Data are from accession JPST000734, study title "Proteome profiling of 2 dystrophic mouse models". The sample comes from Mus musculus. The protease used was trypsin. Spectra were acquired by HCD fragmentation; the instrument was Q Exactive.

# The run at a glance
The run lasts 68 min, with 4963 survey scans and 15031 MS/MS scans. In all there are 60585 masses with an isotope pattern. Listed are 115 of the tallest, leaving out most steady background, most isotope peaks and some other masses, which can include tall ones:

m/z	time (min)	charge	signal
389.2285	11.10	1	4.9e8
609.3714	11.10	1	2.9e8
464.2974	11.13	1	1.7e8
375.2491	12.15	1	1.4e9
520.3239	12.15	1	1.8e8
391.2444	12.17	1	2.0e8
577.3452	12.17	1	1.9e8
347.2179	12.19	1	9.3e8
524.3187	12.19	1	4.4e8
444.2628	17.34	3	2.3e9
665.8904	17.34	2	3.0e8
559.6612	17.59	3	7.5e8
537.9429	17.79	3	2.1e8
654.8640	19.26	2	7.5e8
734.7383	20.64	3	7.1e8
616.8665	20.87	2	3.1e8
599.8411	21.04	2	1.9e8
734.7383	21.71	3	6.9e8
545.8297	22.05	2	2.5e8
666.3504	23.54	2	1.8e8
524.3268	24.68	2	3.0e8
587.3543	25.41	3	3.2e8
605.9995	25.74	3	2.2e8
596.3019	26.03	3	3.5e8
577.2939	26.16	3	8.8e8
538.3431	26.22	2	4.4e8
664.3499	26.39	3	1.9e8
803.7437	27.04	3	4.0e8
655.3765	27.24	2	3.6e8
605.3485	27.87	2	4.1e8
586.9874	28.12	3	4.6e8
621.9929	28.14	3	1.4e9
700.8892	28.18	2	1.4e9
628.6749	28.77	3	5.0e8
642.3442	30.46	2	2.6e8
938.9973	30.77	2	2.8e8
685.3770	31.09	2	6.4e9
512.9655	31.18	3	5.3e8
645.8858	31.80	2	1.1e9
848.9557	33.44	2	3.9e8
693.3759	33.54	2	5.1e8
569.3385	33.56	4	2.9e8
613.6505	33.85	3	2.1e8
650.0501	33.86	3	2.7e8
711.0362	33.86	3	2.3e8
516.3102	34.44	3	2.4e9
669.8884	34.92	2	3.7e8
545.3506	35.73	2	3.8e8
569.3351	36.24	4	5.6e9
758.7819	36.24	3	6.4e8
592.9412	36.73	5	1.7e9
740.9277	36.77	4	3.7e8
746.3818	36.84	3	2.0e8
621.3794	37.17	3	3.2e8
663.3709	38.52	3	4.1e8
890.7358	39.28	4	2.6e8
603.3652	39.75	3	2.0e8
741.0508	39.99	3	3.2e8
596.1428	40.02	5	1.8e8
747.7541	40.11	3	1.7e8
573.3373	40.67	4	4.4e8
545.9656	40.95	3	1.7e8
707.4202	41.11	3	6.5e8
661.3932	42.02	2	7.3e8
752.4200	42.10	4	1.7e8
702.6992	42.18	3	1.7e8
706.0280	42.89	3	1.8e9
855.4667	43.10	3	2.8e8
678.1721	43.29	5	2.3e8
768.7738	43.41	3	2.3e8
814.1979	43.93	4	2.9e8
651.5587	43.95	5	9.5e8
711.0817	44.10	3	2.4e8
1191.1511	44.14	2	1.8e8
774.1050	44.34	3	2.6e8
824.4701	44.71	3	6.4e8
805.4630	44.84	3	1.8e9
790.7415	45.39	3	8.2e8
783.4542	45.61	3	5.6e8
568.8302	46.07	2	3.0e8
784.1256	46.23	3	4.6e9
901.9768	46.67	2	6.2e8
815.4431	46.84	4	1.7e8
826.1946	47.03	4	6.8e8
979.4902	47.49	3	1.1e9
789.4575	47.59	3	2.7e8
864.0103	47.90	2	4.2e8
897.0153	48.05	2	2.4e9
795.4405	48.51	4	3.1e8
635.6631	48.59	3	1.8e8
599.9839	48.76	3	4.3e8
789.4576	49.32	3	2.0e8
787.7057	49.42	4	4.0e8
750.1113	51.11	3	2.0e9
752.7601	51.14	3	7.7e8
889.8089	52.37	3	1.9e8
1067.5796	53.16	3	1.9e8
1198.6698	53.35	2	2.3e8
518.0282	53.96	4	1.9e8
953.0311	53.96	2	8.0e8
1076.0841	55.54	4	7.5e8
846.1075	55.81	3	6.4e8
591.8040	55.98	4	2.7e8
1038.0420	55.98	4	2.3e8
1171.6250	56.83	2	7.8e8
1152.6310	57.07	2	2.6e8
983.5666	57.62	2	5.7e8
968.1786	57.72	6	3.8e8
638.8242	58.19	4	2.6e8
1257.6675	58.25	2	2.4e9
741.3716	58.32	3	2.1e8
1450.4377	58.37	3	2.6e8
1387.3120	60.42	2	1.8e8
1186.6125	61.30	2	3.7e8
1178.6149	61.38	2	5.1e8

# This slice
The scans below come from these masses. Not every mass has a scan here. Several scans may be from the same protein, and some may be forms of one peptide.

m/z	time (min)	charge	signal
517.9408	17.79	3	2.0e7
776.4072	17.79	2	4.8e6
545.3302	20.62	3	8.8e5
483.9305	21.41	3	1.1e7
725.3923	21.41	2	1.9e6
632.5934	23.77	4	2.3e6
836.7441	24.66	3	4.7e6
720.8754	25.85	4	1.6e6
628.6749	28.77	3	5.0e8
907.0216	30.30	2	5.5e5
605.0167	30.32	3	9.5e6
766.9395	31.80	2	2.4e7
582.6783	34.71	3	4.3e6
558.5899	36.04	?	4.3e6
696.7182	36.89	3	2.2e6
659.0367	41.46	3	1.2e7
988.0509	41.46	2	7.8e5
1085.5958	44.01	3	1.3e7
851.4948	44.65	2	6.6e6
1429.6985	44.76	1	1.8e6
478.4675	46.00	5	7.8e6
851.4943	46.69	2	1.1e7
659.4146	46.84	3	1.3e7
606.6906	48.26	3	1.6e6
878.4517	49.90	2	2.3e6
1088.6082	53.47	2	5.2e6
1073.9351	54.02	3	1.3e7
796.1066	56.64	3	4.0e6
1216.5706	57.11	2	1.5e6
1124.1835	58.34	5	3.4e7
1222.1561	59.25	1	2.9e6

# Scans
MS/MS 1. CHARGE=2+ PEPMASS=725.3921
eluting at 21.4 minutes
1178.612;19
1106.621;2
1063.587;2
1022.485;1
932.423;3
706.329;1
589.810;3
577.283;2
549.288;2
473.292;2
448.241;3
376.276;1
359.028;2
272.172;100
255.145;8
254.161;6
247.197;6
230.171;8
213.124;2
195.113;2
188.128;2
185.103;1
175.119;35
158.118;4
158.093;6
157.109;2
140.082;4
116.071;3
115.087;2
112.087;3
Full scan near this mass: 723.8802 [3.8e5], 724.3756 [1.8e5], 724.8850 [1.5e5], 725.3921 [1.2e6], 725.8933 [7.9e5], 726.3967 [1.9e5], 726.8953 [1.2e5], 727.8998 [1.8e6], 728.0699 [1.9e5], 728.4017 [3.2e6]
Proposed peptide: (tmt)-W(diox)EEK(tmt)DPR
Posterior probability: 0.90
Competing matches: nothing close
From: NADH dehydrogenase [ubiquinone] 1 alpha subcomplex subunit 8 (Ndufa8, Q9DCJ5)
Marked peaks: y1 = 175.12 | y2 = 272.17 | b1 = 448.24 | b2 = 577.28 | b3 = 706.33 | b4 = 1063.59 | b5 = 1178.61 | b5 2+ = 589.81 | y1-H2O = 157.11 | y1-NH3 = 158.09 | y2-H2O = 254.16 | y2-NH3 = 255.15 | a2 = 549.29 | int K(tmt)D = 473.29 | immonium R-NH3 = 112.09 | cleaved tag = 230.17

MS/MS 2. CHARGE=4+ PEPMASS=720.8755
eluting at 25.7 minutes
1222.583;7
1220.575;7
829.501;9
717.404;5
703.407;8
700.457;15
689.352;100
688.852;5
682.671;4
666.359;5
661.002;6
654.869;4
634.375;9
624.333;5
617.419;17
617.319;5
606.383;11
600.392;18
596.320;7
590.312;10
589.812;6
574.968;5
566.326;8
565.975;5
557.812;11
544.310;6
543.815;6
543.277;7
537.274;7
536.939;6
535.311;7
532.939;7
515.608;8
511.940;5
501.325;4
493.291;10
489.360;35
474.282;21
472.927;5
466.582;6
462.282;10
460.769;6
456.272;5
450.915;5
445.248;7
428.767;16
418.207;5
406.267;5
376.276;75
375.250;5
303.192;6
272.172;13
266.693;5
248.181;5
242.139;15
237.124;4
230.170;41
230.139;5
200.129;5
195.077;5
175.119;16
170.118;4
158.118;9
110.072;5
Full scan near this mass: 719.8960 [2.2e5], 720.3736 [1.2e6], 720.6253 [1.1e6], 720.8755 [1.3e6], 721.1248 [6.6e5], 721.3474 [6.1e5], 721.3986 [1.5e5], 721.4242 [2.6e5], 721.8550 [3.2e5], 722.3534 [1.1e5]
Proposed peptide: no peptide assigned

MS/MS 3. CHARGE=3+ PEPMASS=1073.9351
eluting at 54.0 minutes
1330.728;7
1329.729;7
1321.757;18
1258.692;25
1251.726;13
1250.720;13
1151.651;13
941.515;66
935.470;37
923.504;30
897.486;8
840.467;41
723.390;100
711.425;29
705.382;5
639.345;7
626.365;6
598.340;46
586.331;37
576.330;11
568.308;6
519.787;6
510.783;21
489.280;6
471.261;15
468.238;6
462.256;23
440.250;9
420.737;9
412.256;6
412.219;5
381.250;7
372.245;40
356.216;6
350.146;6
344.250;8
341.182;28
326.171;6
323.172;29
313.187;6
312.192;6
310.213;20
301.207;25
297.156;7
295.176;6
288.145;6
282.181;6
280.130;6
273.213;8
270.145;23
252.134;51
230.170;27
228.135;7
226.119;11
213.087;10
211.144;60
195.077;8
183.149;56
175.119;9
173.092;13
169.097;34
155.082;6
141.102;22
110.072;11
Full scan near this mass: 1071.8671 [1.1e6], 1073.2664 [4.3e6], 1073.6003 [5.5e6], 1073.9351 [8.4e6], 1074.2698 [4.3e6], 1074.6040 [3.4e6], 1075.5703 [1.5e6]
Proposed peptide: (tmt)-AAPELETPLVAPATAVQAPLLPDHPATAAR isolated at M+2
Posterior probability: 0.99
Competing matches: nothing close
From: Proline rich basic protein 1 (Prob1, A0A087WR45)
Marked peaks: y1 = 175.12 | y5 = 489.28 | y6 = 586.33 | y7 = 723.39 | y9 = 935.47 | y9 2+ = 468.24 | y12 = 1258.69 | y13 = 1329.73 | b1 = 301.21 | b2 = 372.25 | b4 = 598.34 | b5 = 711.43 | b6 = 840.47 | b7 = 941.52 | b9 = 1151.65 | b10 = 1250.72 | b11 = 1321.76 | y7-H2O = 705.38 | b7-H2O = 923.50 | a1 = 273.21 | a2 = 344.25 | int AP-CO = 141.10 | int AT-H2O = 155.08 | int AP = 169.10 | int AT = 173.09 | int PL-CO = 183.15 | int PL = 211.14 | int PD = 213.09 | int VQ = 228.14 | int PAT-H2O = 252.13 | int PAT = 270.15 | int APL = 282.18 | int QAP = 297.16 | int PLV = 310.21 | int TPL = 312.19 | int LPD = 326.17 | int APAT = 341.18 | int PDH = 350.15 | int PLVA = 381.25 | int PATAA = 412.22 | int PATAV = 440.25 | int PATAVQ = 568.31 | immonium H = 110.07 | cleaved tag = 230.17 | b10 isotope = 1251.73 | y13 isotope = 1330.73

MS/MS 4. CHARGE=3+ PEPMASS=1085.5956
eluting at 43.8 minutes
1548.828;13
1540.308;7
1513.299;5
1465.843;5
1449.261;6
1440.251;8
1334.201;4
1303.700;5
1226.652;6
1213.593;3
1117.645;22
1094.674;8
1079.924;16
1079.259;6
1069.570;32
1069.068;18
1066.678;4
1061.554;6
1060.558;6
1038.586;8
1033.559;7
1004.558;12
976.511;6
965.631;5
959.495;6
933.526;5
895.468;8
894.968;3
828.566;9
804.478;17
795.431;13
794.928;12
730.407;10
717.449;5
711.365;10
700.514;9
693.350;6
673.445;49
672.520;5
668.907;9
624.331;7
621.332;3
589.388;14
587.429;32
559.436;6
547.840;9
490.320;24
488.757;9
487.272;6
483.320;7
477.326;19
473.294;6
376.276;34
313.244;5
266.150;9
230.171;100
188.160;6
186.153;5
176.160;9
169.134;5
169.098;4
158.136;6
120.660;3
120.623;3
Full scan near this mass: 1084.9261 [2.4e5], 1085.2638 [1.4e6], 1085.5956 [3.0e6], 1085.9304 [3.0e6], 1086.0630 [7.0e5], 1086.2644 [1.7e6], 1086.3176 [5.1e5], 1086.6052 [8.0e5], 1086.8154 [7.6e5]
Proposed peptide: (tmt)-K(tmt)IQHELEEAEERADIAESQVNK(tmt) isolated at M+1
Posterior probability: 0.50
Competing matches: (tmt)-K(tmt)LQHELEEAEERADIAESQVNK(tmt) isolated at M+1 (0.50)
From: Myosin-4 (Myh4, Q5SX39) (or a close relative)
Marked peaks (top candidate): y1 = 376.28 | y2 = 490.32 | y3 = 589.39 | y4 = 717.45 | y5 = 804.48 | y6 = 933.53 | y7 = 1004.56 | y8 = 1117.65 | y10 = 1303.70 | y11 2+ = 730.41 | y12 2+ = 794.93 | y14 2+ = 894.97 | y15 2+ = 959.50 | b1 = 587.43 | b2 = 700.51 | b3 = 828.57 | b4 = 965.63 | b4 2+ = 483.32 | b5 = 1094.67 | b5 2+ = 547.84 | b7 2+ = 668.91 | b8 = 1465.84 | b14 2+ = 1069.07 | y2-NH3 = 473.29 | b14-NH3 2+ = 1060.56 | a1 = 559.44 | a2 = 672.52 | a5 = 1066.68 | parent-H2O 3+ = 1079.26 | cleaved tag = 230.17 | y12 2+ isotope = 795.43 | y14 2+ isotope = 895.47 | b14 2+ isotope = 1069.57

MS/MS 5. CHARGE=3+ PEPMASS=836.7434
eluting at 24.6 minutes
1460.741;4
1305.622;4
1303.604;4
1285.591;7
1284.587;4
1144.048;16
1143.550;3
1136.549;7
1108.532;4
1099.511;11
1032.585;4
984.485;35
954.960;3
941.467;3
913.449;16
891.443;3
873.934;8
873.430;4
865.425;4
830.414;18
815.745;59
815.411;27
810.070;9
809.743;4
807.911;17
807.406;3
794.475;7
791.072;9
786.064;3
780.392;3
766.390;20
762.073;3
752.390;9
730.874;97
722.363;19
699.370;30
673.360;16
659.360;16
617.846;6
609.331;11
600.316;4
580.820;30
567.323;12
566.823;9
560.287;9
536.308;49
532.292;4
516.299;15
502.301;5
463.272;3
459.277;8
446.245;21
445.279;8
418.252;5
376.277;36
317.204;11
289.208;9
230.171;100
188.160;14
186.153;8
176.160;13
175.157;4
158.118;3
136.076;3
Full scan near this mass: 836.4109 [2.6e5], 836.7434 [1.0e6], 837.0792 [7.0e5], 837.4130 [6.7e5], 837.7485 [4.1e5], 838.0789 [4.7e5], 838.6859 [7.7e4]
Proposed peptide: (tmt)-SENK(tmt)NEGQDAM(ox)MYC(cam)K(tmt)
Posterior probability: 0.98
Competing matches: nothing close
From: Neuroplastin (Nptn, P97300)
Marked peaks: y1 = 376.28 | y2 = 536.31 | y3 = 699.37 | y4 = 830.41 | b1 = 317.20 | b2 = 446.25 | b3 = 560.29 | b4 2+ = 459.28 | b5 2+ = 516.30 | b6 2+ = 580.82 | b7 2+ = 609.33 | b8 2+ = 673.36 | b9 = 1460.74 | b9 2+ = 730.87 | b10 2+ = 766.39 | y5-CH4SO = 913.45 | y6-CH4SO = 984.49 | y7-CH4SO = 1099.51 | y9-CH4SO = 1284.59 | b9-NH3 2+ = 722.36 | a1 = 289.21 | a2 = 418.25 | a3 = 532.29 | parent-CH4SO 3+ = 815.41 | immonium Y = 136.08 | cleaved tag = 230.17 | parent-CH4SO 3+ isotope = 815.75

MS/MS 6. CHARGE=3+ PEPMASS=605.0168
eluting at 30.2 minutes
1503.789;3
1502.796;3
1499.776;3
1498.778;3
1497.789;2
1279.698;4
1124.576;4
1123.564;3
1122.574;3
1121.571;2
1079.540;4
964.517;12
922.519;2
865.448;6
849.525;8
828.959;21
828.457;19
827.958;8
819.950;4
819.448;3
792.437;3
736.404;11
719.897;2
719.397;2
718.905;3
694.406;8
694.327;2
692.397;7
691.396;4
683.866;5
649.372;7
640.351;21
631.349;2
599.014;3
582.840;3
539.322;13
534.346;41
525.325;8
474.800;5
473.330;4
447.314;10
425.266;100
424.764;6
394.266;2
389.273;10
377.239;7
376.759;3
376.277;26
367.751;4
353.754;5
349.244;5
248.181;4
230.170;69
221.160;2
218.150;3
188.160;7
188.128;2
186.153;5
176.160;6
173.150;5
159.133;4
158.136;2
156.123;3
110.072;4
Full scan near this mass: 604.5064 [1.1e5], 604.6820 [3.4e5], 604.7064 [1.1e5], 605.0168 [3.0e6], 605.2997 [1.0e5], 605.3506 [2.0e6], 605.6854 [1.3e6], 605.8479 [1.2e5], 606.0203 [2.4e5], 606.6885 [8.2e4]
Proposed peptide: (tmt)-FK(tmt)DVESDSAK(tmt)
Posterior probability: 0.99
Competing matches: nothing close
From: Protein disulfide-isomerase (P4hb, P09103)
Marked peaks: y1 = 376.28 | y2 = 447.31 | y3 = 534.35 | y4 = 649.37 | y5 = 736.40 | y6 = 865.45 | y7 = 964.52 | y8 = 1079.54 | y9 2+ = 718.91 | b1 = 377.24 | b2 2+ = 367.75 | b3 = 849.53 | b3 2+ = 425.27 | b4 2+ = 474.80 | b5 2+ = 539.32 | b6 2+ = 582.84 | b7 = 1279.70 | b7 2+ = 640.35 | b8 2+ = 683.87 | a1 = 349.24 | parent-H2O 3+ = 599.01 | cleaved tag = 230.17

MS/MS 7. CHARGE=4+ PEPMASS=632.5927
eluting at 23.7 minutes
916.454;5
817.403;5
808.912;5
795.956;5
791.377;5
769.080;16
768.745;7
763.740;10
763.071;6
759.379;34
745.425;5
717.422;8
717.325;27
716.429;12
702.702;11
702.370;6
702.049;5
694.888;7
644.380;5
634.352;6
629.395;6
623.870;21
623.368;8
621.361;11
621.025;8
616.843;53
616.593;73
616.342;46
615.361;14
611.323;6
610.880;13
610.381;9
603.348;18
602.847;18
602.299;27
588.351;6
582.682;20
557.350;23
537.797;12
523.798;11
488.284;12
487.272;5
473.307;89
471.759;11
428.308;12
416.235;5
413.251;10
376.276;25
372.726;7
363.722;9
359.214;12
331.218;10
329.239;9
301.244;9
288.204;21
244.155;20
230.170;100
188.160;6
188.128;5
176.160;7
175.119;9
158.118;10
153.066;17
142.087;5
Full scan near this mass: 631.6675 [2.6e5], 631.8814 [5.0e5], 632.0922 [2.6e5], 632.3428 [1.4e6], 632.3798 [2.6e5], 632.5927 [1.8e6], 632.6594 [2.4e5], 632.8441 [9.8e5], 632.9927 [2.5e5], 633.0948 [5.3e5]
Proposed peptide: (tmt)-EGADDK(tmt)M(ox)TSGDVLSNRK(tmt) isolated at M+1
Posterior probability: 0.99
Competing matches: nothing close
From: Golgi-resident adenosine 3',5'-bisphosphate 3'-phosphatase (Bpnt2, Q80V26)
Marked peaks: y1 = 376.28 | y6 2+ = 473.31 | y9 2+ = 602.85 | b1 = 359.21 | b2 = 416.24 | b3 = 487.27 | b4 = 602.30 | b5 = 717.33 | b6 2+ = 537.80 | b11 2+ = 791.38 | y3-NH3 = 629.40 | y4-NH3 = 716.43 | a1 = 331.22 | parent-CH4SO 4+ = 616.34 | cleaved tag = 230.17 | y9 2+ isotope = 603.35 | parent-CH4SO 4+ isotope = 616.59 | parent-CH4SO 4+ 2nd isotope = 616.84

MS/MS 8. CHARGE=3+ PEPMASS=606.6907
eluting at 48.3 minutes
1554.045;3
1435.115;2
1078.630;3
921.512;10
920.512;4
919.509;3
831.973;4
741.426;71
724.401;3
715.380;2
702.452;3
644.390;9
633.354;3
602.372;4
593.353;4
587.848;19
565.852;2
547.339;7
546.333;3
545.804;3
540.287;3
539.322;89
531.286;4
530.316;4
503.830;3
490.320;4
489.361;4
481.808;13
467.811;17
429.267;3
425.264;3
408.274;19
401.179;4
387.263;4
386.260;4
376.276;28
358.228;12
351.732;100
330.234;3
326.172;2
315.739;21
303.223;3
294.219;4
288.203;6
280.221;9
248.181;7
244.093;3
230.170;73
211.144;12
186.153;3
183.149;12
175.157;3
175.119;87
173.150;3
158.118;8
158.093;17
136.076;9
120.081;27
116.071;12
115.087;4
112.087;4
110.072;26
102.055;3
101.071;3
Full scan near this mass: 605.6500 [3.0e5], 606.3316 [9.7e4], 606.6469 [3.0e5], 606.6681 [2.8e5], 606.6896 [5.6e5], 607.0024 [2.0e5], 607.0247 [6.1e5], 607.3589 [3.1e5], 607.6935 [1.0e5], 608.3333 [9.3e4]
Proposed peptide: (tmt)-K(tmt)DLFDPIIQDR
Posterior probability: 0.99
Competing matches: nothing close
From: Creatine kinase M-type (Ckm, P07310)
Marked peaks: y1 = 175.12 | y4 = 531.29 | y6 = 741.43 | b1 2+ = 294.22 | b2 = 702.45 | b2 2+ = 351.73 | b3 2+ = 408.27 | b4 2+ = 481.81 | b5 2+ = 539.32 | b6 2+ = 587.85 | b7 2+ = 644.39 | y1-NH3 = 158.09 | y3-NH3 = 401.18 | y6-NH3 = 724.40 | b5-H2O 2+ = 530.32 | int PI-CO = 183.15 | int PI = 211.14 | int QD = 244.09 | int DPI = 326.17 | immonium Q = 101.07 | immonium R-NH3 = 112.09 | immonium F = 120.08 | cleaved tag = 230.17

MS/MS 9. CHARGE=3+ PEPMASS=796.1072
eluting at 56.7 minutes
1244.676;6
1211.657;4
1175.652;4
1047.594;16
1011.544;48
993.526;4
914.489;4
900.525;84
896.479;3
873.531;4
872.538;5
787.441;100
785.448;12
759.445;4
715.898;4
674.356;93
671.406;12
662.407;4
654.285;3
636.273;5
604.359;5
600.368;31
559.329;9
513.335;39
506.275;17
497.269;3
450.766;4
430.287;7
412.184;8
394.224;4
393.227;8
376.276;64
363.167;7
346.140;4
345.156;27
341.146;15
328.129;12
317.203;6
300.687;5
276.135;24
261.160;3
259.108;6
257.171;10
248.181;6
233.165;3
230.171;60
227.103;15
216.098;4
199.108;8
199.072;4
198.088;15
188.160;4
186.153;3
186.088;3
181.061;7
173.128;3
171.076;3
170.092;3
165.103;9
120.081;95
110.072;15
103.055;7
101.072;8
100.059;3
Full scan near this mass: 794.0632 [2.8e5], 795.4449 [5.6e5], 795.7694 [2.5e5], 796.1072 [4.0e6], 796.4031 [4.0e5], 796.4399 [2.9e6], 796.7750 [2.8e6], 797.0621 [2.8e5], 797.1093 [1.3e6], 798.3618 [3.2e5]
Proposed peptide: (tmt)-SLEDLIFQSLPENASHK(tmt)
Posterior probability: 0.99
Competing matches: nothing close
From: Arginyl-tRNA--protein transferase 1 (Ate1, Q9Z2A5)
Marked peaks: y1 = 376.28 | y2 = 513.34 | y2 2+ = 257.17 | y3 = 600.37 | y3 2+ = 300.69 | y4 = 671.41 | y5 = 785.45 | y5 2+ = 393.23 | y6 = 914.49 | y7 = 1011.54 | y7 2+ = 506.28 | y9 = 1211.66 | b1 = 317.20 | b2 = 430.29 | b3 = 559.33 | b4 = 674.36 | b5 = 787.44 | b6 = 900.53 | b7 = 1047.59 | b8 = 1175.65 | y6-H2O = 896.48 | y7-H2O = 993.53 | y7-H2O 2+ = 497.27 | b9-H2O = 1244.68 | a5 = 759.45 | int NA = 186.09 | int QS-H2O = 198.09 | int PE-CO = 199.11 | int QS = 216.10 | int PE = 227.10 | int IF-CO = 233.17 | int IF = 261.16 | int FQ = 276.14 | int PEN = 341.15 | int FQS-H2O = 345.16 | int FQS = 363.17 | int PENA = 412.18 | int PENASH = 636.27 | immonium Q = 101.07 | immonium H = 110.07 | immonium F = 120.08 | cleaved tag = 230.17

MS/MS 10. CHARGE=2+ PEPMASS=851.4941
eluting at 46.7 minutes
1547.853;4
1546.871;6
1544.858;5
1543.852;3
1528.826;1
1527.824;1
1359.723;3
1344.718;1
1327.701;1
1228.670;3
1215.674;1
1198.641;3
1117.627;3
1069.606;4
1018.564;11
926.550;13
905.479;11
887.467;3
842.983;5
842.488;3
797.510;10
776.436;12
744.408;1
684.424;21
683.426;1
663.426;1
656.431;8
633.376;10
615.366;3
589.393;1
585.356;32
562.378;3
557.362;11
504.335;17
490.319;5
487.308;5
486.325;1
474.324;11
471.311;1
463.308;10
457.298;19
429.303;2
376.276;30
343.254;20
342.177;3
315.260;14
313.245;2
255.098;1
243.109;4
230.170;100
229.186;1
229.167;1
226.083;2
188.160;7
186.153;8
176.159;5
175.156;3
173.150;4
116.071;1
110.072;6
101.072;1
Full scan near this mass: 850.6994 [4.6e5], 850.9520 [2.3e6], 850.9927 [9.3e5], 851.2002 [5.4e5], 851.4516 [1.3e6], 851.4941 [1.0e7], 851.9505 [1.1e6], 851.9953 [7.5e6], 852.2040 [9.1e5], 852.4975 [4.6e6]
Proposed peptide: (tmt)-LNQVLEE(me)EQK(tmt)
Posterior probability: 0.90
Competing matches: nothing close
From: Ubiquinone biosynthesis protein COQ9, mitochondrial (Coq9, Q8K1Z0)
Marked peaks: y1 = 376.28 | y2 = 504.34 | y3 = 633.38 | y4 = 776.44 | y5 = 905.48 | y6 = 1018.56 | y7 = 1117.63 | y9 = 1359.72 | b1 = 343.25 | b2 = 457.30 | b3 = 585.36 | b4 = 684.42 | b5 = 797.51 | b6 = 926.55 | b7 = 1069.61 | y2-H2O = 486.33 | y2-NH3 = 487.31 | y3-H2O = 615.37 | y5-H2O = 887.47 | y8-NH3 = 1228.67 | a1 = 315.26 | a2 = 429.30 | a3 = 557.36 | a4 = 656.43 | parent-H2O 2+ = 842.49 | parent-NH3 2+ = 842.98 | int NQ = 243.11 | int NQV = 342.18 | immonium Q = 101.07 | cleaved tag = 230.17

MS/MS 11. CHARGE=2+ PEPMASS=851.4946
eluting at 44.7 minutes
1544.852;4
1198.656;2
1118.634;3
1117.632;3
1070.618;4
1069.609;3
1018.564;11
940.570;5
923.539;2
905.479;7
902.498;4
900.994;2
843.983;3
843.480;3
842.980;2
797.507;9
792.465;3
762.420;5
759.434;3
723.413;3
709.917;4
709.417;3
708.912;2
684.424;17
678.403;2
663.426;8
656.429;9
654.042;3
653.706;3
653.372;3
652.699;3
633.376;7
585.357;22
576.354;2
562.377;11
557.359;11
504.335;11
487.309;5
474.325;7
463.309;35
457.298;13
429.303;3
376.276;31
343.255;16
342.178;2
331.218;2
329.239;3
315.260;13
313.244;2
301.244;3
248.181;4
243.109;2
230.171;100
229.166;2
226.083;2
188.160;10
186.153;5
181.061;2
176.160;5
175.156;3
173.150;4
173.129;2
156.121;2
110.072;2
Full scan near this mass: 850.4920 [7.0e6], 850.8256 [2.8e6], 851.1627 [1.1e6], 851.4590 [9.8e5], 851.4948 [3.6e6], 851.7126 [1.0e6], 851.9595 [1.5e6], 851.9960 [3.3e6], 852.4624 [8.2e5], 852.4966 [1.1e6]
The same precursor as scan 10, but 2 min earlier. A modification may sit on another residue here, which would move the fragments between the two sites. Shared peaks include scan 10's b5, b7, y1, y2, y3, y5, y6 and y7.
Proposed peptide: (tmt)-LNQVLE(me)EEQK(tmt)
Posterior probability: 0.90
Competing matches: nothing close
From: Ubiquinone biosynthesis protein COQ9, mitochondrial (Coq9, Q8K1Z0)
Marked peaks: y1 = 376.28 | y2 = 504.34 | y3 = 633.38 | y4 = 762.42 | y5 = 905.48 | y6 = 1018.56 | y7 = 1117.63 | b1 = 343.26 | b2 = 457.30 | b3 = 585.36 | b4 = 684.42 | b5 = 797.51 | b6 = 940.57 | b7 = 1069.61 | b8 = 1198.66 | y2-NH3 = 487.31 | b6-NH3 = 923.54 | a1 = 315.26 | a2 = 429.30 | a3 = 557.36 | a4 = 656.43 | parent-NH3 2+ = 842.98 | int NQ = 243.11 | int NQV = 342.18 | cleaved tag = 230.17 | parent-NH3 2+ isotope = 843.48 | parent-NH3 2+ 2nd isotope = 843.98 | b7 isotope = 1070.62 | y7 isotope = 1118.63

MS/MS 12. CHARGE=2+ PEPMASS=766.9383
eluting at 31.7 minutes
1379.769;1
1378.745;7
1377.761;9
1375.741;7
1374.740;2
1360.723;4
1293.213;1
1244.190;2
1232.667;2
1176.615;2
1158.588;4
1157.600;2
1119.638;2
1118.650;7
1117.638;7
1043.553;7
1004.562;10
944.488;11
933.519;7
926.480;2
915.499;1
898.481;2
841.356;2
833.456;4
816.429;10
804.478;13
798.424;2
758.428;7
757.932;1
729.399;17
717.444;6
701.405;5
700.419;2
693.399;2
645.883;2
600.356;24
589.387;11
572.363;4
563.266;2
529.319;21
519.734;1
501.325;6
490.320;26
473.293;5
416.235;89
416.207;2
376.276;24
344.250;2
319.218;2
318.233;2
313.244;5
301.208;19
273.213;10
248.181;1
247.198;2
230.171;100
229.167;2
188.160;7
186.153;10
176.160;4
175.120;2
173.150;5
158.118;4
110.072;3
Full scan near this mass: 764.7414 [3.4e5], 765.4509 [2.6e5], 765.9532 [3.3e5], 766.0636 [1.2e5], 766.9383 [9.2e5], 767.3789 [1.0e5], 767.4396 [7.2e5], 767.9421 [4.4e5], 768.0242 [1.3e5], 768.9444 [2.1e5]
Proposed peptide: (tmt)-ADIAESQVNK(tmt)
Posterior probability: 0.99
Competing matches: nothing close
From: Myosin-4 (Myh4, Q5SX39) (or a close relative)
Marked peaks: y1 = 376.28 | y2 = 490.32 | y3 = 589.39 | y4 = 717.44 | y5 = 804.48 | y6 = 933.52 | y7 = 1004.56 | y8 = 1117.64 | y9 = 1232.67 | b1 = 301.21 | b2 = 416.24 | b3 = 529.32 | b4 = 600.36 | b5 = 729.40 | b6 = 816.43 | b7 = 944.49 | b8 = 1043.55 | b9 = 1157.60 | y2-NH3 = 473.29 | y3-NH3 = 572.36 | y4-NH3 = 700.42 | b6-H2O = 798.42 | b7-H2O = 926.48 | a1 = 273.21 | a3 = 501.33 | a5 = 701.41 | parent-H2O 2+ = 757.93 | parent-NH3 2+ = 758.43 | cleaved tag = 230.17 | y8 isotope = 1118.65

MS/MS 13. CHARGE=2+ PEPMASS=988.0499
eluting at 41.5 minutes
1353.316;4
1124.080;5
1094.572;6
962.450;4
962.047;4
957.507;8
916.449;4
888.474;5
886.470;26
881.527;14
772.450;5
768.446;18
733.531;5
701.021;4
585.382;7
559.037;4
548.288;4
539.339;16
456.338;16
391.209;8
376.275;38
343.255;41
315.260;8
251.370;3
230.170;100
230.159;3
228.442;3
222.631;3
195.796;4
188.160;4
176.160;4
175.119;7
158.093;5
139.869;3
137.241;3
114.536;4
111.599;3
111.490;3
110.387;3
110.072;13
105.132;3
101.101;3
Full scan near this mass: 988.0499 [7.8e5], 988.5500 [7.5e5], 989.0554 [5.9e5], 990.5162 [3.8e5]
Proposed peptide: (tmt)-LLEGEDAHLTQYK(tmt)
Posterior probability: 0.99
Competing matches: nothing close
From: Keratin, type I cytoskeletal 17 (Krt17, Q9QWL7) (or a close relative), a common contaminant
Marked peaks: y1 = 376.28 | y2 = 539.34 | y4 = 768.45 | y5 = 881.53 | b1 = 343.26 | b2 = 456.34 | b3 = 585.38 | b6 = 886.47 | b7 = 957.51 | b8 = 1094.57 | a1 = 315.26 | immonium H = 110.07 | cleaved tag = 230.17

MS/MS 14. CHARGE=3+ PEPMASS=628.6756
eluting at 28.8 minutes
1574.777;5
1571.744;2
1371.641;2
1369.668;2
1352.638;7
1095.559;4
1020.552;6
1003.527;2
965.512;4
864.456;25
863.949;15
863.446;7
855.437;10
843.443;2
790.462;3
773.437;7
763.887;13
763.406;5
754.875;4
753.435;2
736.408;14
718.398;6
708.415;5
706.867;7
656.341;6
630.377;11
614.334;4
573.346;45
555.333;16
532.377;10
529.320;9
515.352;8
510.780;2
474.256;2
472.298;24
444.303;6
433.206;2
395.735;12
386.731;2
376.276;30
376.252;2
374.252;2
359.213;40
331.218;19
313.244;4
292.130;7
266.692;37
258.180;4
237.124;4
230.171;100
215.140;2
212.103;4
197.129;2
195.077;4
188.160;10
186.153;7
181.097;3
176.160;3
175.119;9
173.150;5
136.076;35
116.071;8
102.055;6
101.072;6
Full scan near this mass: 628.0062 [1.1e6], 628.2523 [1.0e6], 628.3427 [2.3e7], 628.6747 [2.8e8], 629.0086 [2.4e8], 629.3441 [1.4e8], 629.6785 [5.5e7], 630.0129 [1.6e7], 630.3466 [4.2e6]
Proposed peptide: not identified

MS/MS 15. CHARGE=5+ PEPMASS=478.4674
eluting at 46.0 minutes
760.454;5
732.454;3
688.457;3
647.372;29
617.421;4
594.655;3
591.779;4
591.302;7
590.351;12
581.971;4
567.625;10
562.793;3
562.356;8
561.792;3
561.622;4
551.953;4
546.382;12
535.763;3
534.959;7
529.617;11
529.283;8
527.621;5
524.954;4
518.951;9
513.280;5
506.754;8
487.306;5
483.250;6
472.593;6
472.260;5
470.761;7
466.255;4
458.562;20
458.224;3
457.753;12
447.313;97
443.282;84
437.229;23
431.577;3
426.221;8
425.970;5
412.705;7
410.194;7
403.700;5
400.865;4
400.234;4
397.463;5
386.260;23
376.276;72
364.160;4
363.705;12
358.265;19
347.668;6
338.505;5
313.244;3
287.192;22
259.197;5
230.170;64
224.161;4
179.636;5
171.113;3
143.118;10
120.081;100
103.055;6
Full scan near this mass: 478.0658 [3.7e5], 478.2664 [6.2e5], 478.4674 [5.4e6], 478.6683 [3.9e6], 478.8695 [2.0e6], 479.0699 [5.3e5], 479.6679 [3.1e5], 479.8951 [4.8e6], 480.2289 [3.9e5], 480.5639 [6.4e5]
Proposed peptide: (tmt)-GVGFGLVDSEK(tmt)DAAVAK(tmt) with a calcium ion in place of two protons (+37.947 Da) (unlocalised)
Posterior probability: 0.90
Competing matches: nothing close
From: Calsequestrin-1 (Casq1, O09165)
Marked peaks: y1 = 376.28 | y2 = 447.31 | y2 2+ = 224.16 | y3 = 546.38 | y4 = 617.42 | y5 = 688.46 | y7 3+ = 400.23 | y9 3+ = 472.26 | b1 = 287.19 | b2 = 386.26 | b3 = 443.28 | b4 = 590.35 | b5 = 647.37 | b6 = 760.45 | y6-NH3 2+ = 412.71 | a1 = 259.20 | a2 = 358.27 | a4 = 562.36 | int GL-CO = 143.12 | int GL = 171.11 | int EK(tmt) = 487.31 | immonium F = 120.08 | cleaved tag = 230.17 | y9 3+ isotope = 472.59

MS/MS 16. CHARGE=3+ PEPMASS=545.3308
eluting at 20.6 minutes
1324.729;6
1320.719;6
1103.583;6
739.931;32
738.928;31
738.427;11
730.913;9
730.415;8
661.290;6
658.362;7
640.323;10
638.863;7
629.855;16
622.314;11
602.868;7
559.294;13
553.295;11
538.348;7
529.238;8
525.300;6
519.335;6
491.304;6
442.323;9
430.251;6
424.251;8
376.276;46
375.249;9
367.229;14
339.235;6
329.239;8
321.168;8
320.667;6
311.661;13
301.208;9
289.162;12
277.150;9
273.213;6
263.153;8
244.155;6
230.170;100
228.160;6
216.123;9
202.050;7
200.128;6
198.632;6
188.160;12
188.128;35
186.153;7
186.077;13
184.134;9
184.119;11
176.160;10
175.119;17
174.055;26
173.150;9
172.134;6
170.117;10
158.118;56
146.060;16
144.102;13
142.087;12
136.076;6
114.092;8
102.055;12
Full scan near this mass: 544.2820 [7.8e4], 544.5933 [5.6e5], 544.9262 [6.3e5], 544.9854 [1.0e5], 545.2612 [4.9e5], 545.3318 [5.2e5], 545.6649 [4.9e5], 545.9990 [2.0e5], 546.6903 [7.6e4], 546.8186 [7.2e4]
Proposed peptide: (tmt)-AEEVK(tmt)QDK(tmt)
Posterior probability: 0.90
Competing matches: nothing close
From: UDP-glucose:glycoprotein glucosyltransferase 1 (Uggt1, Q6P5E4)
Marked peaks: y1 = 376.28 | y2 = 491.30 | y5 2+ = 538.35 | y6 2+ = 602.87 | b1 = 301.21 | b2 = 430.25 | b3 = 559.29 | b4 = 658.36 | b7 2+ = 629.86 | a1 = 273.21 | immonium E = 102.06 | cleaved tag = 230.17

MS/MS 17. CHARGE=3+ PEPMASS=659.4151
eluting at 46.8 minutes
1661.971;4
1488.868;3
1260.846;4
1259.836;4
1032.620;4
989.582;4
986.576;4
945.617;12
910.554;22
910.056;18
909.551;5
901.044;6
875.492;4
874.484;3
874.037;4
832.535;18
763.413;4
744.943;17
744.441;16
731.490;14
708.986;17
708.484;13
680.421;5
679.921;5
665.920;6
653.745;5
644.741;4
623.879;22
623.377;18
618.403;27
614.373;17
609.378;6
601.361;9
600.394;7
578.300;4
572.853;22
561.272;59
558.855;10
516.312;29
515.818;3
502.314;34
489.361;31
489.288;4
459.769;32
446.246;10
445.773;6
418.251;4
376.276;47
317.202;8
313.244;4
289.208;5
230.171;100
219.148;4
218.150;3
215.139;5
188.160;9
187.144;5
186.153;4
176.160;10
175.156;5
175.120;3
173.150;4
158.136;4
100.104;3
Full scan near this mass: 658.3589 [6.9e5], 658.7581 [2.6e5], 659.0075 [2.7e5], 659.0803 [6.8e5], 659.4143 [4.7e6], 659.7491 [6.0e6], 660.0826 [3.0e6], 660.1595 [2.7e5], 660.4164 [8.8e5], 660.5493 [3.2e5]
Proposed peptide: (tmt)-SEDK(tmt)ILTIEIK(tmt)
Posterior probability: 0.99
Competing matches: nothing close
From: DnaJ homolog subfamily B member 4 (Dnajb4, Q9D832)
Marked peaks: y1 = 376.28 | y2 = 489.36 | y3 = 618.40 | y4 = 731.49 | y5 = 832.54 | y6 = 945.62 | y8 2+ = 708.48 | b1 = 317.20 | b2 = 446.25 | b3 = 561.27 | b4 2+ = 459.77 | b5 2+ = 516.31 | b6 2+ = 572.85 | b7 2+ = 623.38 | b8 2+ = 679.92 | b9 2+ = 744.44 | y3-H2O = 600.39 | b7-H2O 2+ = 614.37 | a1 = 289.21 | a2 = 418.25 | parent-NH3 3+ = 653.75 | int LT-CO = 187.14 | int LT = 215.14 | cleaved tag = 230.17 | b7 2+ isotope = 623.88 | b8 2+ isotope = 680.42 | y8 2+ isotope = 708.99 | b9 2+ isotope = 744.94

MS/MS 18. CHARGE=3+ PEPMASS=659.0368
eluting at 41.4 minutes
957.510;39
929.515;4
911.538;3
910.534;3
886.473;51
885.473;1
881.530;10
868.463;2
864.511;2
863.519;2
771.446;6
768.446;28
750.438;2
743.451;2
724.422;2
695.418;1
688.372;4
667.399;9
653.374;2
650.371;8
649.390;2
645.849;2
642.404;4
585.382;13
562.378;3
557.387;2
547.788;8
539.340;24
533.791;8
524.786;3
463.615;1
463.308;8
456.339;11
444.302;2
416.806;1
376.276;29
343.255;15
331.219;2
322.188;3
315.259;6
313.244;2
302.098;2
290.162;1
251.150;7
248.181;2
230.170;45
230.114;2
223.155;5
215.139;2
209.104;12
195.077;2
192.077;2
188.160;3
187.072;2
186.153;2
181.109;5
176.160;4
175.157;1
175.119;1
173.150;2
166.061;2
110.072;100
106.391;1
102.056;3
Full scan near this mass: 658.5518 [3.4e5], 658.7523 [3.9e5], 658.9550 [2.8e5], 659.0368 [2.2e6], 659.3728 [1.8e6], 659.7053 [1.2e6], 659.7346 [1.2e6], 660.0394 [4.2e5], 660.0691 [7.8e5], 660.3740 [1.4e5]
Same neutral mass as scan 13, in a different charge state and at about the same time. Shared peaks include that scan's b2, b3, b6, b7, y1, y2, y4 and y5.
Proposed peptide: (tmt)-LLEGEDAHLTQYK(tmt)
Posterior probability: 0.99
Competing matches: nothing close
From: Keratin, type I cytoskeletal 17 (Krt17, Q9QWL7) (or a close relative), a common contaminant
Marked peaks: y1 = 376.28 | y2 = 539.34 | y3 = 667.40 | y4 = 768.45 | y5 = 881.53 | b1 = 343.26 | b2 = 456.34 | b3 = 585.38 | b4 = 642.40 | b5 = 771.45 | b6 = 886.47 | b7 = 957.51 | b8 2+ = 547.79 | y3-H2O = 649.39 | y3-NH3 = 650.37 | y4-H2O = 750.44 | y5-H2O = 863.52 | y5-NH3 = 864.51 | b6-H2O = 868.46 | b10-H2O 2+ = 645.85 | a1 = 315.26 | a3 = 557.39 | a5 = 743.45 | a7 = 929.52 | int AH-CO = 181.11 | int EG = 187.07 | int AH = 209.10 | int LT = 215.14 | int HL-CO = 223.16 | int TQ = 230.11 | int HL = 251.15 | int GED = 302.10 | int AHL = 322.19 | immonium E = 102.06 | immonium H = 110.07 | cleaved tag = 230.17

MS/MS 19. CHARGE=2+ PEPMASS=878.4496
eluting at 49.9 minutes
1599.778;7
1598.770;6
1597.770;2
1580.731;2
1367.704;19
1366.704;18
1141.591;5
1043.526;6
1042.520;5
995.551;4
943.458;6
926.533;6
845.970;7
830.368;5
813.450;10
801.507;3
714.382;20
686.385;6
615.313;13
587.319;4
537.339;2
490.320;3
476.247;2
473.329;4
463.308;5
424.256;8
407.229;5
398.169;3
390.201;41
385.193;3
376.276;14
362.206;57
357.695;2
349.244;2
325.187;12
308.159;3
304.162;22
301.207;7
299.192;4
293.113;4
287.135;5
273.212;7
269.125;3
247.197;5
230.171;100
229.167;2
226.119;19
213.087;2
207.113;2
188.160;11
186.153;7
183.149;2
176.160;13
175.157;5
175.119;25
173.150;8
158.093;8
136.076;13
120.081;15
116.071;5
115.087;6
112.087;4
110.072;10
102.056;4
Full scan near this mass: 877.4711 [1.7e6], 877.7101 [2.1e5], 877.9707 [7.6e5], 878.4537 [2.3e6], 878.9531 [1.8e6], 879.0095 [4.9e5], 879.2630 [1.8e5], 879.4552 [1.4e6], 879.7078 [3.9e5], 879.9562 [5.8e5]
Proposed peptide: (tmt)-C(cam)PQVVISFYEER
Posterior probability: 0.99
Competing matches: nothing close
From: Chromobox protein homolog 1 (Cbx1, P83917)
Marked peaks: y1 = 175.12 | y2 = 304.16 | y6 = 830.37 | y7 = 943.46 | y8 = 1042.52 | y9 = 1141.59 | y11 = 1366.70 | b1 = 390.20 | b3 = 615.31 | b4 = 714.38 | b5 = 813.45 | b6 = 926.53 | y1-NH3 = 158.09 | y2-NH3 = 287.14 | b7-H2O = 995.55 | a1 = 362.21 | a3 = 587.32 | a4 = 686.39 | int PQ = 226.12 | int YE = 293.11 | int PQV = 325.19 | int SFY = 398.17 | int PQVV = 424.26 | int PQVVI = 537.34 | immonium E = 102.06 | immonium R-NH3 = 112.09 | immonium F = 120.08 | immonium Y = 136.08 | cleaved tag = 230.17 | y8 isotope = 1043.53 | y11 isotope = 1367.70

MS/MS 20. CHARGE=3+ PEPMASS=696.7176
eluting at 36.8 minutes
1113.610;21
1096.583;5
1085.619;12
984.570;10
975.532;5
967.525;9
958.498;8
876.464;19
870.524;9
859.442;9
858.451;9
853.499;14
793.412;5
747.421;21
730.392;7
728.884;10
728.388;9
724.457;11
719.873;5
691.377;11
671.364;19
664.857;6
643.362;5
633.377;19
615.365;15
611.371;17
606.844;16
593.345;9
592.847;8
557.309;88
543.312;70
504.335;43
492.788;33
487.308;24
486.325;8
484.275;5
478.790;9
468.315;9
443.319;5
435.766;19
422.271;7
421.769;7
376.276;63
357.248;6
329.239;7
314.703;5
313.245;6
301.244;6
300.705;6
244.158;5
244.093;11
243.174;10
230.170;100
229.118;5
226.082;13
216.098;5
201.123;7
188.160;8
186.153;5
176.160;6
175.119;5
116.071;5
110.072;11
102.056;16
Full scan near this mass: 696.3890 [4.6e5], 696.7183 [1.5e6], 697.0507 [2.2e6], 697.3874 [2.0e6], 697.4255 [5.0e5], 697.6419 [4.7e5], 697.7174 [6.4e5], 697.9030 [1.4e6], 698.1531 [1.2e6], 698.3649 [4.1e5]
Proposed peptide: (tmt)-VRE(me)LENEVENEQK(tmt)
Posterior probability: 0.90
Competing matches: nothing close
From: Myosin-4 (Myh4, Q5SX39)
Marked peaks: y1 = 376.28 | y2 = 504.34 | y3 = 633.38 | y4 = 747.42 | y5 = 876.46 | y6 = 975.53 | b1 = 329.24 | b2 2+ = 243.17 | b3 2+ = 314.70 | b5 = 870.52 | b5 2+ = 435.77 | b6 = 984.57 | b6 2+ = 492.79 | b7 = 1113.61 | b7 2+ = 557.31 | b8 2+ = 606.84 | b9 2+ = 671.36 | b10 2+ = 728.39 | y2-H2O = 486.33 | y2-NH3 = 487.31 | y2-NH3 2+ = 244.16 | y3-H2O = 615.37 | y4-NH3 = 730.39 | y5-H2O = 858.45 | y5-NH3 = 859.44 | y6-NH3 = 958.50 | b2-NH3 = 468.32 | b3-NH3 = 611.37 | b4-NH3 = 724.46 | b5-NH3 = 853.50 | b6-NH3 2+ = 484.28 | b7-NH3 = 1096.58 | b10-NH3 2+ = 719.87 | a1 = 301.24 | a7 = 1085.62 | int EV-CO = 201.12 | int EN-CO = 216.10 | int EN-H2O = 226.08 | int EV = 229.12 | int EN = 244.09 | immonium E = 102.06 | cleaved tag = 230.17 | b10 2+ isotope = 728.88

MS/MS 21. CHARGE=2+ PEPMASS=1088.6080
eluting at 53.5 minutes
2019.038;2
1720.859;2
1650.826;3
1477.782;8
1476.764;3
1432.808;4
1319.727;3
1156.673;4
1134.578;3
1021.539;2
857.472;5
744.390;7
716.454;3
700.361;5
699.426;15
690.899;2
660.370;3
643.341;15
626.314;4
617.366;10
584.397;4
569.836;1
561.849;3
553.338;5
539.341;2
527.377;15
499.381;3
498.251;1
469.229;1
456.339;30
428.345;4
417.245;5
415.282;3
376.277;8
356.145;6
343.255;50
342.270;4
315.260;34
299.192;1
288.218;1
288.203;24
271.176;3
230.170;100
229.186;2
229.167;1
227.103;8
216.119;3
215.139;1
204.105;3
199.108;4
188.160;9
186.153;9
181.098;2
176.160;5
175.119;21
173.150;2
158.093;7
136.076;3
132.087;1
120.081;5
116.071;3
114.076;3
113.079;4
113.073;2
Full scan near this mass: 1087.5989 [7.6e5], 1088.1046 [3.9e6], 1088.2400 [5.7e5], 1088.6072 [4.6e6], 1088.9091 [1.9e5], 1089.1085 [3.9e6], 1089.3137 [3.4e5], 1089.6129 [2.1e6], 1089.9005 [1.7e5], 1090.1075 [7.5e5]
Proposed peptide: unassigned

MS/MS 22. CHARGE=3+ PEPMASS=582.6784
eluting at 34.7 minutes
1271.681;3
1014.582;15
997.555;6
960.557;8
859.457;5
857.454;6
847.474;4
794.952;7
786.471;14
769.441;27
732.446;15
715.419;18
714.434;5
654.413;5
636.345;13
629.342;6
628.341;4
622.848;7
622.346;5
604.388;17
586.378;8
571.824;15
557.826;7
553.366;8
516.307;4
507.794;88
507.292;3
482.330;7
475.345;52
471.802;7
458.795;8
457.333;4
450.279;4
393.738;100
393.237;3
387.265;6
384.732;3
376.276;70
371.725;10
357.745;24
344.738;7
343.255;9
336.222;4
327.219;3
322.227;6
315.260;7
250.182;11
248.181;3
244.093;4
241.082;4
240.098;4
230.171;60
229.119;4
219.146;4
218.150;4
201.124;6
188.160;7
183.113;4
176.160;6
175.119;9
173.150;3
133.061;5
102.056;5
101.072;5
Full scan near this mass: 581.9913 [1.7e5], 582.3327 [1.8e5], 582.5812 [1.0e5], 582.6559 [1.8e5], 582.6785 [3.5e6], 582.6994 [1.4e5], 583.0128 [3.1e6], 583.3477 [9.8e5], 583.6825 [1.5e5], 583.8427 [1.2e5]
Proposed peptide: (tmt)-LRATDLDQEVK(tmt)
Posterior probability: 0.99
Competing matches: nothing close
From: Cullin-associated NEDD8-dissociated protein 2 (Cand2, Q6ZQ73)
Marked peaks: y1 = 376.28 | y2 = 475.35 | y3 = 604.39 | y4 = 732.45 | y5 = 847.47 | y6 = 960.56 | b1 = 343.26 | b2 2+ = 250.18 | b4 2+ = 336.22 | b5 = 786.47 | b5 2+ = 393.74 | b6 2+ = 450.28 | b7 = 1014.58 | b7 2+ = 507.79 | b8 2+ = 571.82 | b9 = 1271.68 | b9 2+ = 636.35 | y2-H2O = 457.33 | y3-H2O = 586.38 | y4-H2O = 714.43 | y4-NH3 = 715.42 | b2-NH3 = 482.33 | b3-NH3 = 553.37 | b4-NH3 = 654.41 | b4-H2O 2+ = 327.22 | b5-NH3 = 769.44 | b5-H2O 2+ = 384.73 | b7-NH3 = 997.56 | a1 = 315.26 | int DL-CO = 201.12 | int DL = 229.12 | int DQ = 244.09 | immonium Q = 101.07 | immonium E = 102.06 | cleaved tag = 230.17

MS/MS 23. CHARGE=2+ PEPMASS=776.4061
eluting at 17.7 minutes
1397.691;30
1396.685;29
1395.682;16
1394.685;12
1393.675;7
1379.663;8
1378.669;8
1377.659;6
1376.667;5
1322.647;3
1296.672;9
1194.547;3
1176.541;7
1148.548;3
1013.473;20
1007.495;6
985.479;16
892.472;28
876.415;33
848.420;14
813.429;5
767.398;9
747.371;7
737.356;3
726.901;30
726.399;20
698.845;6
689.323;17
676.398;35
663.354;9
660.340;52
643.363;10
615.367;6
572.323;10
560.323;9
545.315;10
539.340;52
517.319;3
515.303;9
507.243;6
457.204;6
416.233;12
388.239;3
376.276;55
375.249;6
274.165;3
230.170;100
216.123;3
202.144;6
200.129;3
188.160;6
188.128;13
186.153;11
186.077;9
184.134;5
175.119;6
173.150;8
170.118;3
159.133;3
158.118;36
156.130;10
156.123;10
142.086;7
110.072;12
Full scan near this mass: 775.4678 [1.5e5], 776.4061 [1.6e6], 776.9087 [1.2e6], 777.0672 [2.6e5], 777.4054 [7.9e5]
Proposed peptide: (tmt)-SK(succ)DSEHYK(tmt)
Posterior probability: 0.90
Competing matches: nothing close
From: Calsequestrin-1 (Casq1, O09165)
Marked peaks: y1 = 376.28 | y2 = 539.34 | y3 = 676.40 | y5 = 892.47 | y6 = 1007.50 | b2 = 545.32 | b3 = 660.34 | b4 = 747.37 | b5 = 876.42 | b6 = 1013.47 | b6 2+ = 507.24 | b7 = 1176.54 | a2 = 517.32 | a5 = 848.42 | a6 = 985.48 | a7 = 1148.55 | parent-H2O 2+ = 767.40 | immonium H = 110.07 | cleaved tag = 230.17

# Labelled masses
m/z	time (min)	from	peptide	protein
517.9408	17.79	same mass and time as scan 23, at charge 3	(tmt)-SK(succ)DSEHYK(tmt)	Casq1
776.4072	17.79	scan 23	(tmt)-SK(succ)DSEHYK(tmt)	Casq1
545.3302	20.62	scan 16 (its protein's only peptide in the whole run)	(tmt)-AEEVK(tmt)QDK(tmt)	Uggt1 (rests on one peptide)
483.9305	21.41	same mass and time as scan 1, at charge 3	(tmt)-W(diox)EEK(tmt)DPR	Ndufa8
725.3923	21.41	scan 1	(tmt)-W(diox)EEK(tmt)DPR	Ndufa8
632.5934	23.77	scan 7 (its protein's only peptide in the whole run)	(tmt)-EGADDK(tmt)M(ox)TSGDVLSNRK(tmt) isolated at M+1	Bpnt2 (rests on one peptide)
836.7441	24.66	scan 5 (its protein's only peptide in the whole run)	(tmt)-SENK(tmt)NEGQDAM(ox)MYC(cam)K(tmt)	Nptn (rests on one peptide)
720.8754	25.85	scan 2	unknown	-
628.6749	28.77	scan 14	unknown	-
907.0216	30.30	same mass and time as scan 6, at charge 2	(tmt)-FK(tmt)DVESDSAK(tmt)	P4hb
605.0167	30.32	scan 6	(tmt)-FK(tmt)DVESDSAK(tmt)	P4hb
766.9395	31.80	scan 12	(tmt)-ADIAESQVNK(tmt)	Myh4 (or a close relative)
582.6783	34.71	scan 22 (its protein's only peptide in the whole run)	(tmt)-LRATDLDQEVK(tmt)	Cand2 (rests on one peptide)
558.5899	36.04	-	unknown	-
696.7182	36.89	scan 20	(tmt)-VRE(me)LENEVENEQK(tmt)	Myh4
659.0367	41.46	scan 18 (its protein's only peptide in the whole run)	(tmt)-LLEGEDAHLTQYK(tmt)	Krt17 (or a close relative), a contaminant (rests on one peptide)
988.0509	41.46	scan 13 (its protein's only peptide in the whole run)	(tmt)-LLEGEDAHLTQYK(tmt)	Krt17 (or a close relative), a contaminant (rests on one peptide)
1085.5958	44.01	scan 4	(tmt)-K(tmt)IQHELEEAEERADIAESQVNK(tmt) isolated at M+1 (I or L uncertain)	Myh4 (or a close relative)
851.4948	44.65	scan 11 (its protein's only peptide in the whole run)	(tmt)-LNQVLE(me)EEQK(tmt)	Coq9 (rests on one peptide)
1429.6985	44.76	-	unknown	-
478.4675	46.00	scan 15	(tmt)-GVGFGLVDSEK(tmt)DAAVAK(tmt) and a calcium ion in place of two protons (+37.947 Da), position not fixed by the fragments	Casq1
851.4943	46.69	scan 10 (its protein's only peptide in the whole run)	(tmt)-LNQVLEE(me)EQK(tmt)	Coq9 (rests on one peptide)
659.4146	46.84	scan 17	(tmt)-SEDK(tmt)ILTIEIK(tmt)	Dnajb4
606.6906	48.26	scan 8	(tmt)-K(tmt)DLFDPIIQDR	Ckm
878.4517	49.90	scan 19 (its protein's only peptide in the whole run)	(tmt)-C(cam)PQVVISFYEER	Cbx1 (rests on one peptide)
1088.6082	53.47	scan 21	unknown	-
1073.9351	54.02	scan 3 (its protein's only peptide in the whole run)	(tmt)-AAPELETPLVAPATAVQAPLLPDHPATAAR isolated at M+2	Prob1 (rests on one peptide)
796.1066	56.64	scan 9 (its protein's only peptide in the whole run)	(tmt)-SLEDLIFQSLPENASHK(tmt)	Ate1 (rests on one peptide)
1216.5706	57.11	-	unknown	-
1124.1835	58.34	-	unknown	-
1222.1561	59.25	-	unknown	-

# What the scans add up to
- Scans 4, 12 and 20: 3 peptides of Myosin-4 (Myh4, Q5SX39). These scans cover residues 1823-1835 and 1902-1923 of its 1939 residues. 2 of the peptides could also come from a close relative.
- Scans 15 and 23: 2 peptides of Calsequestrin-1 (Casq1, O09165). These scans cover residues 103-119 and 188-195 of its 405 residues.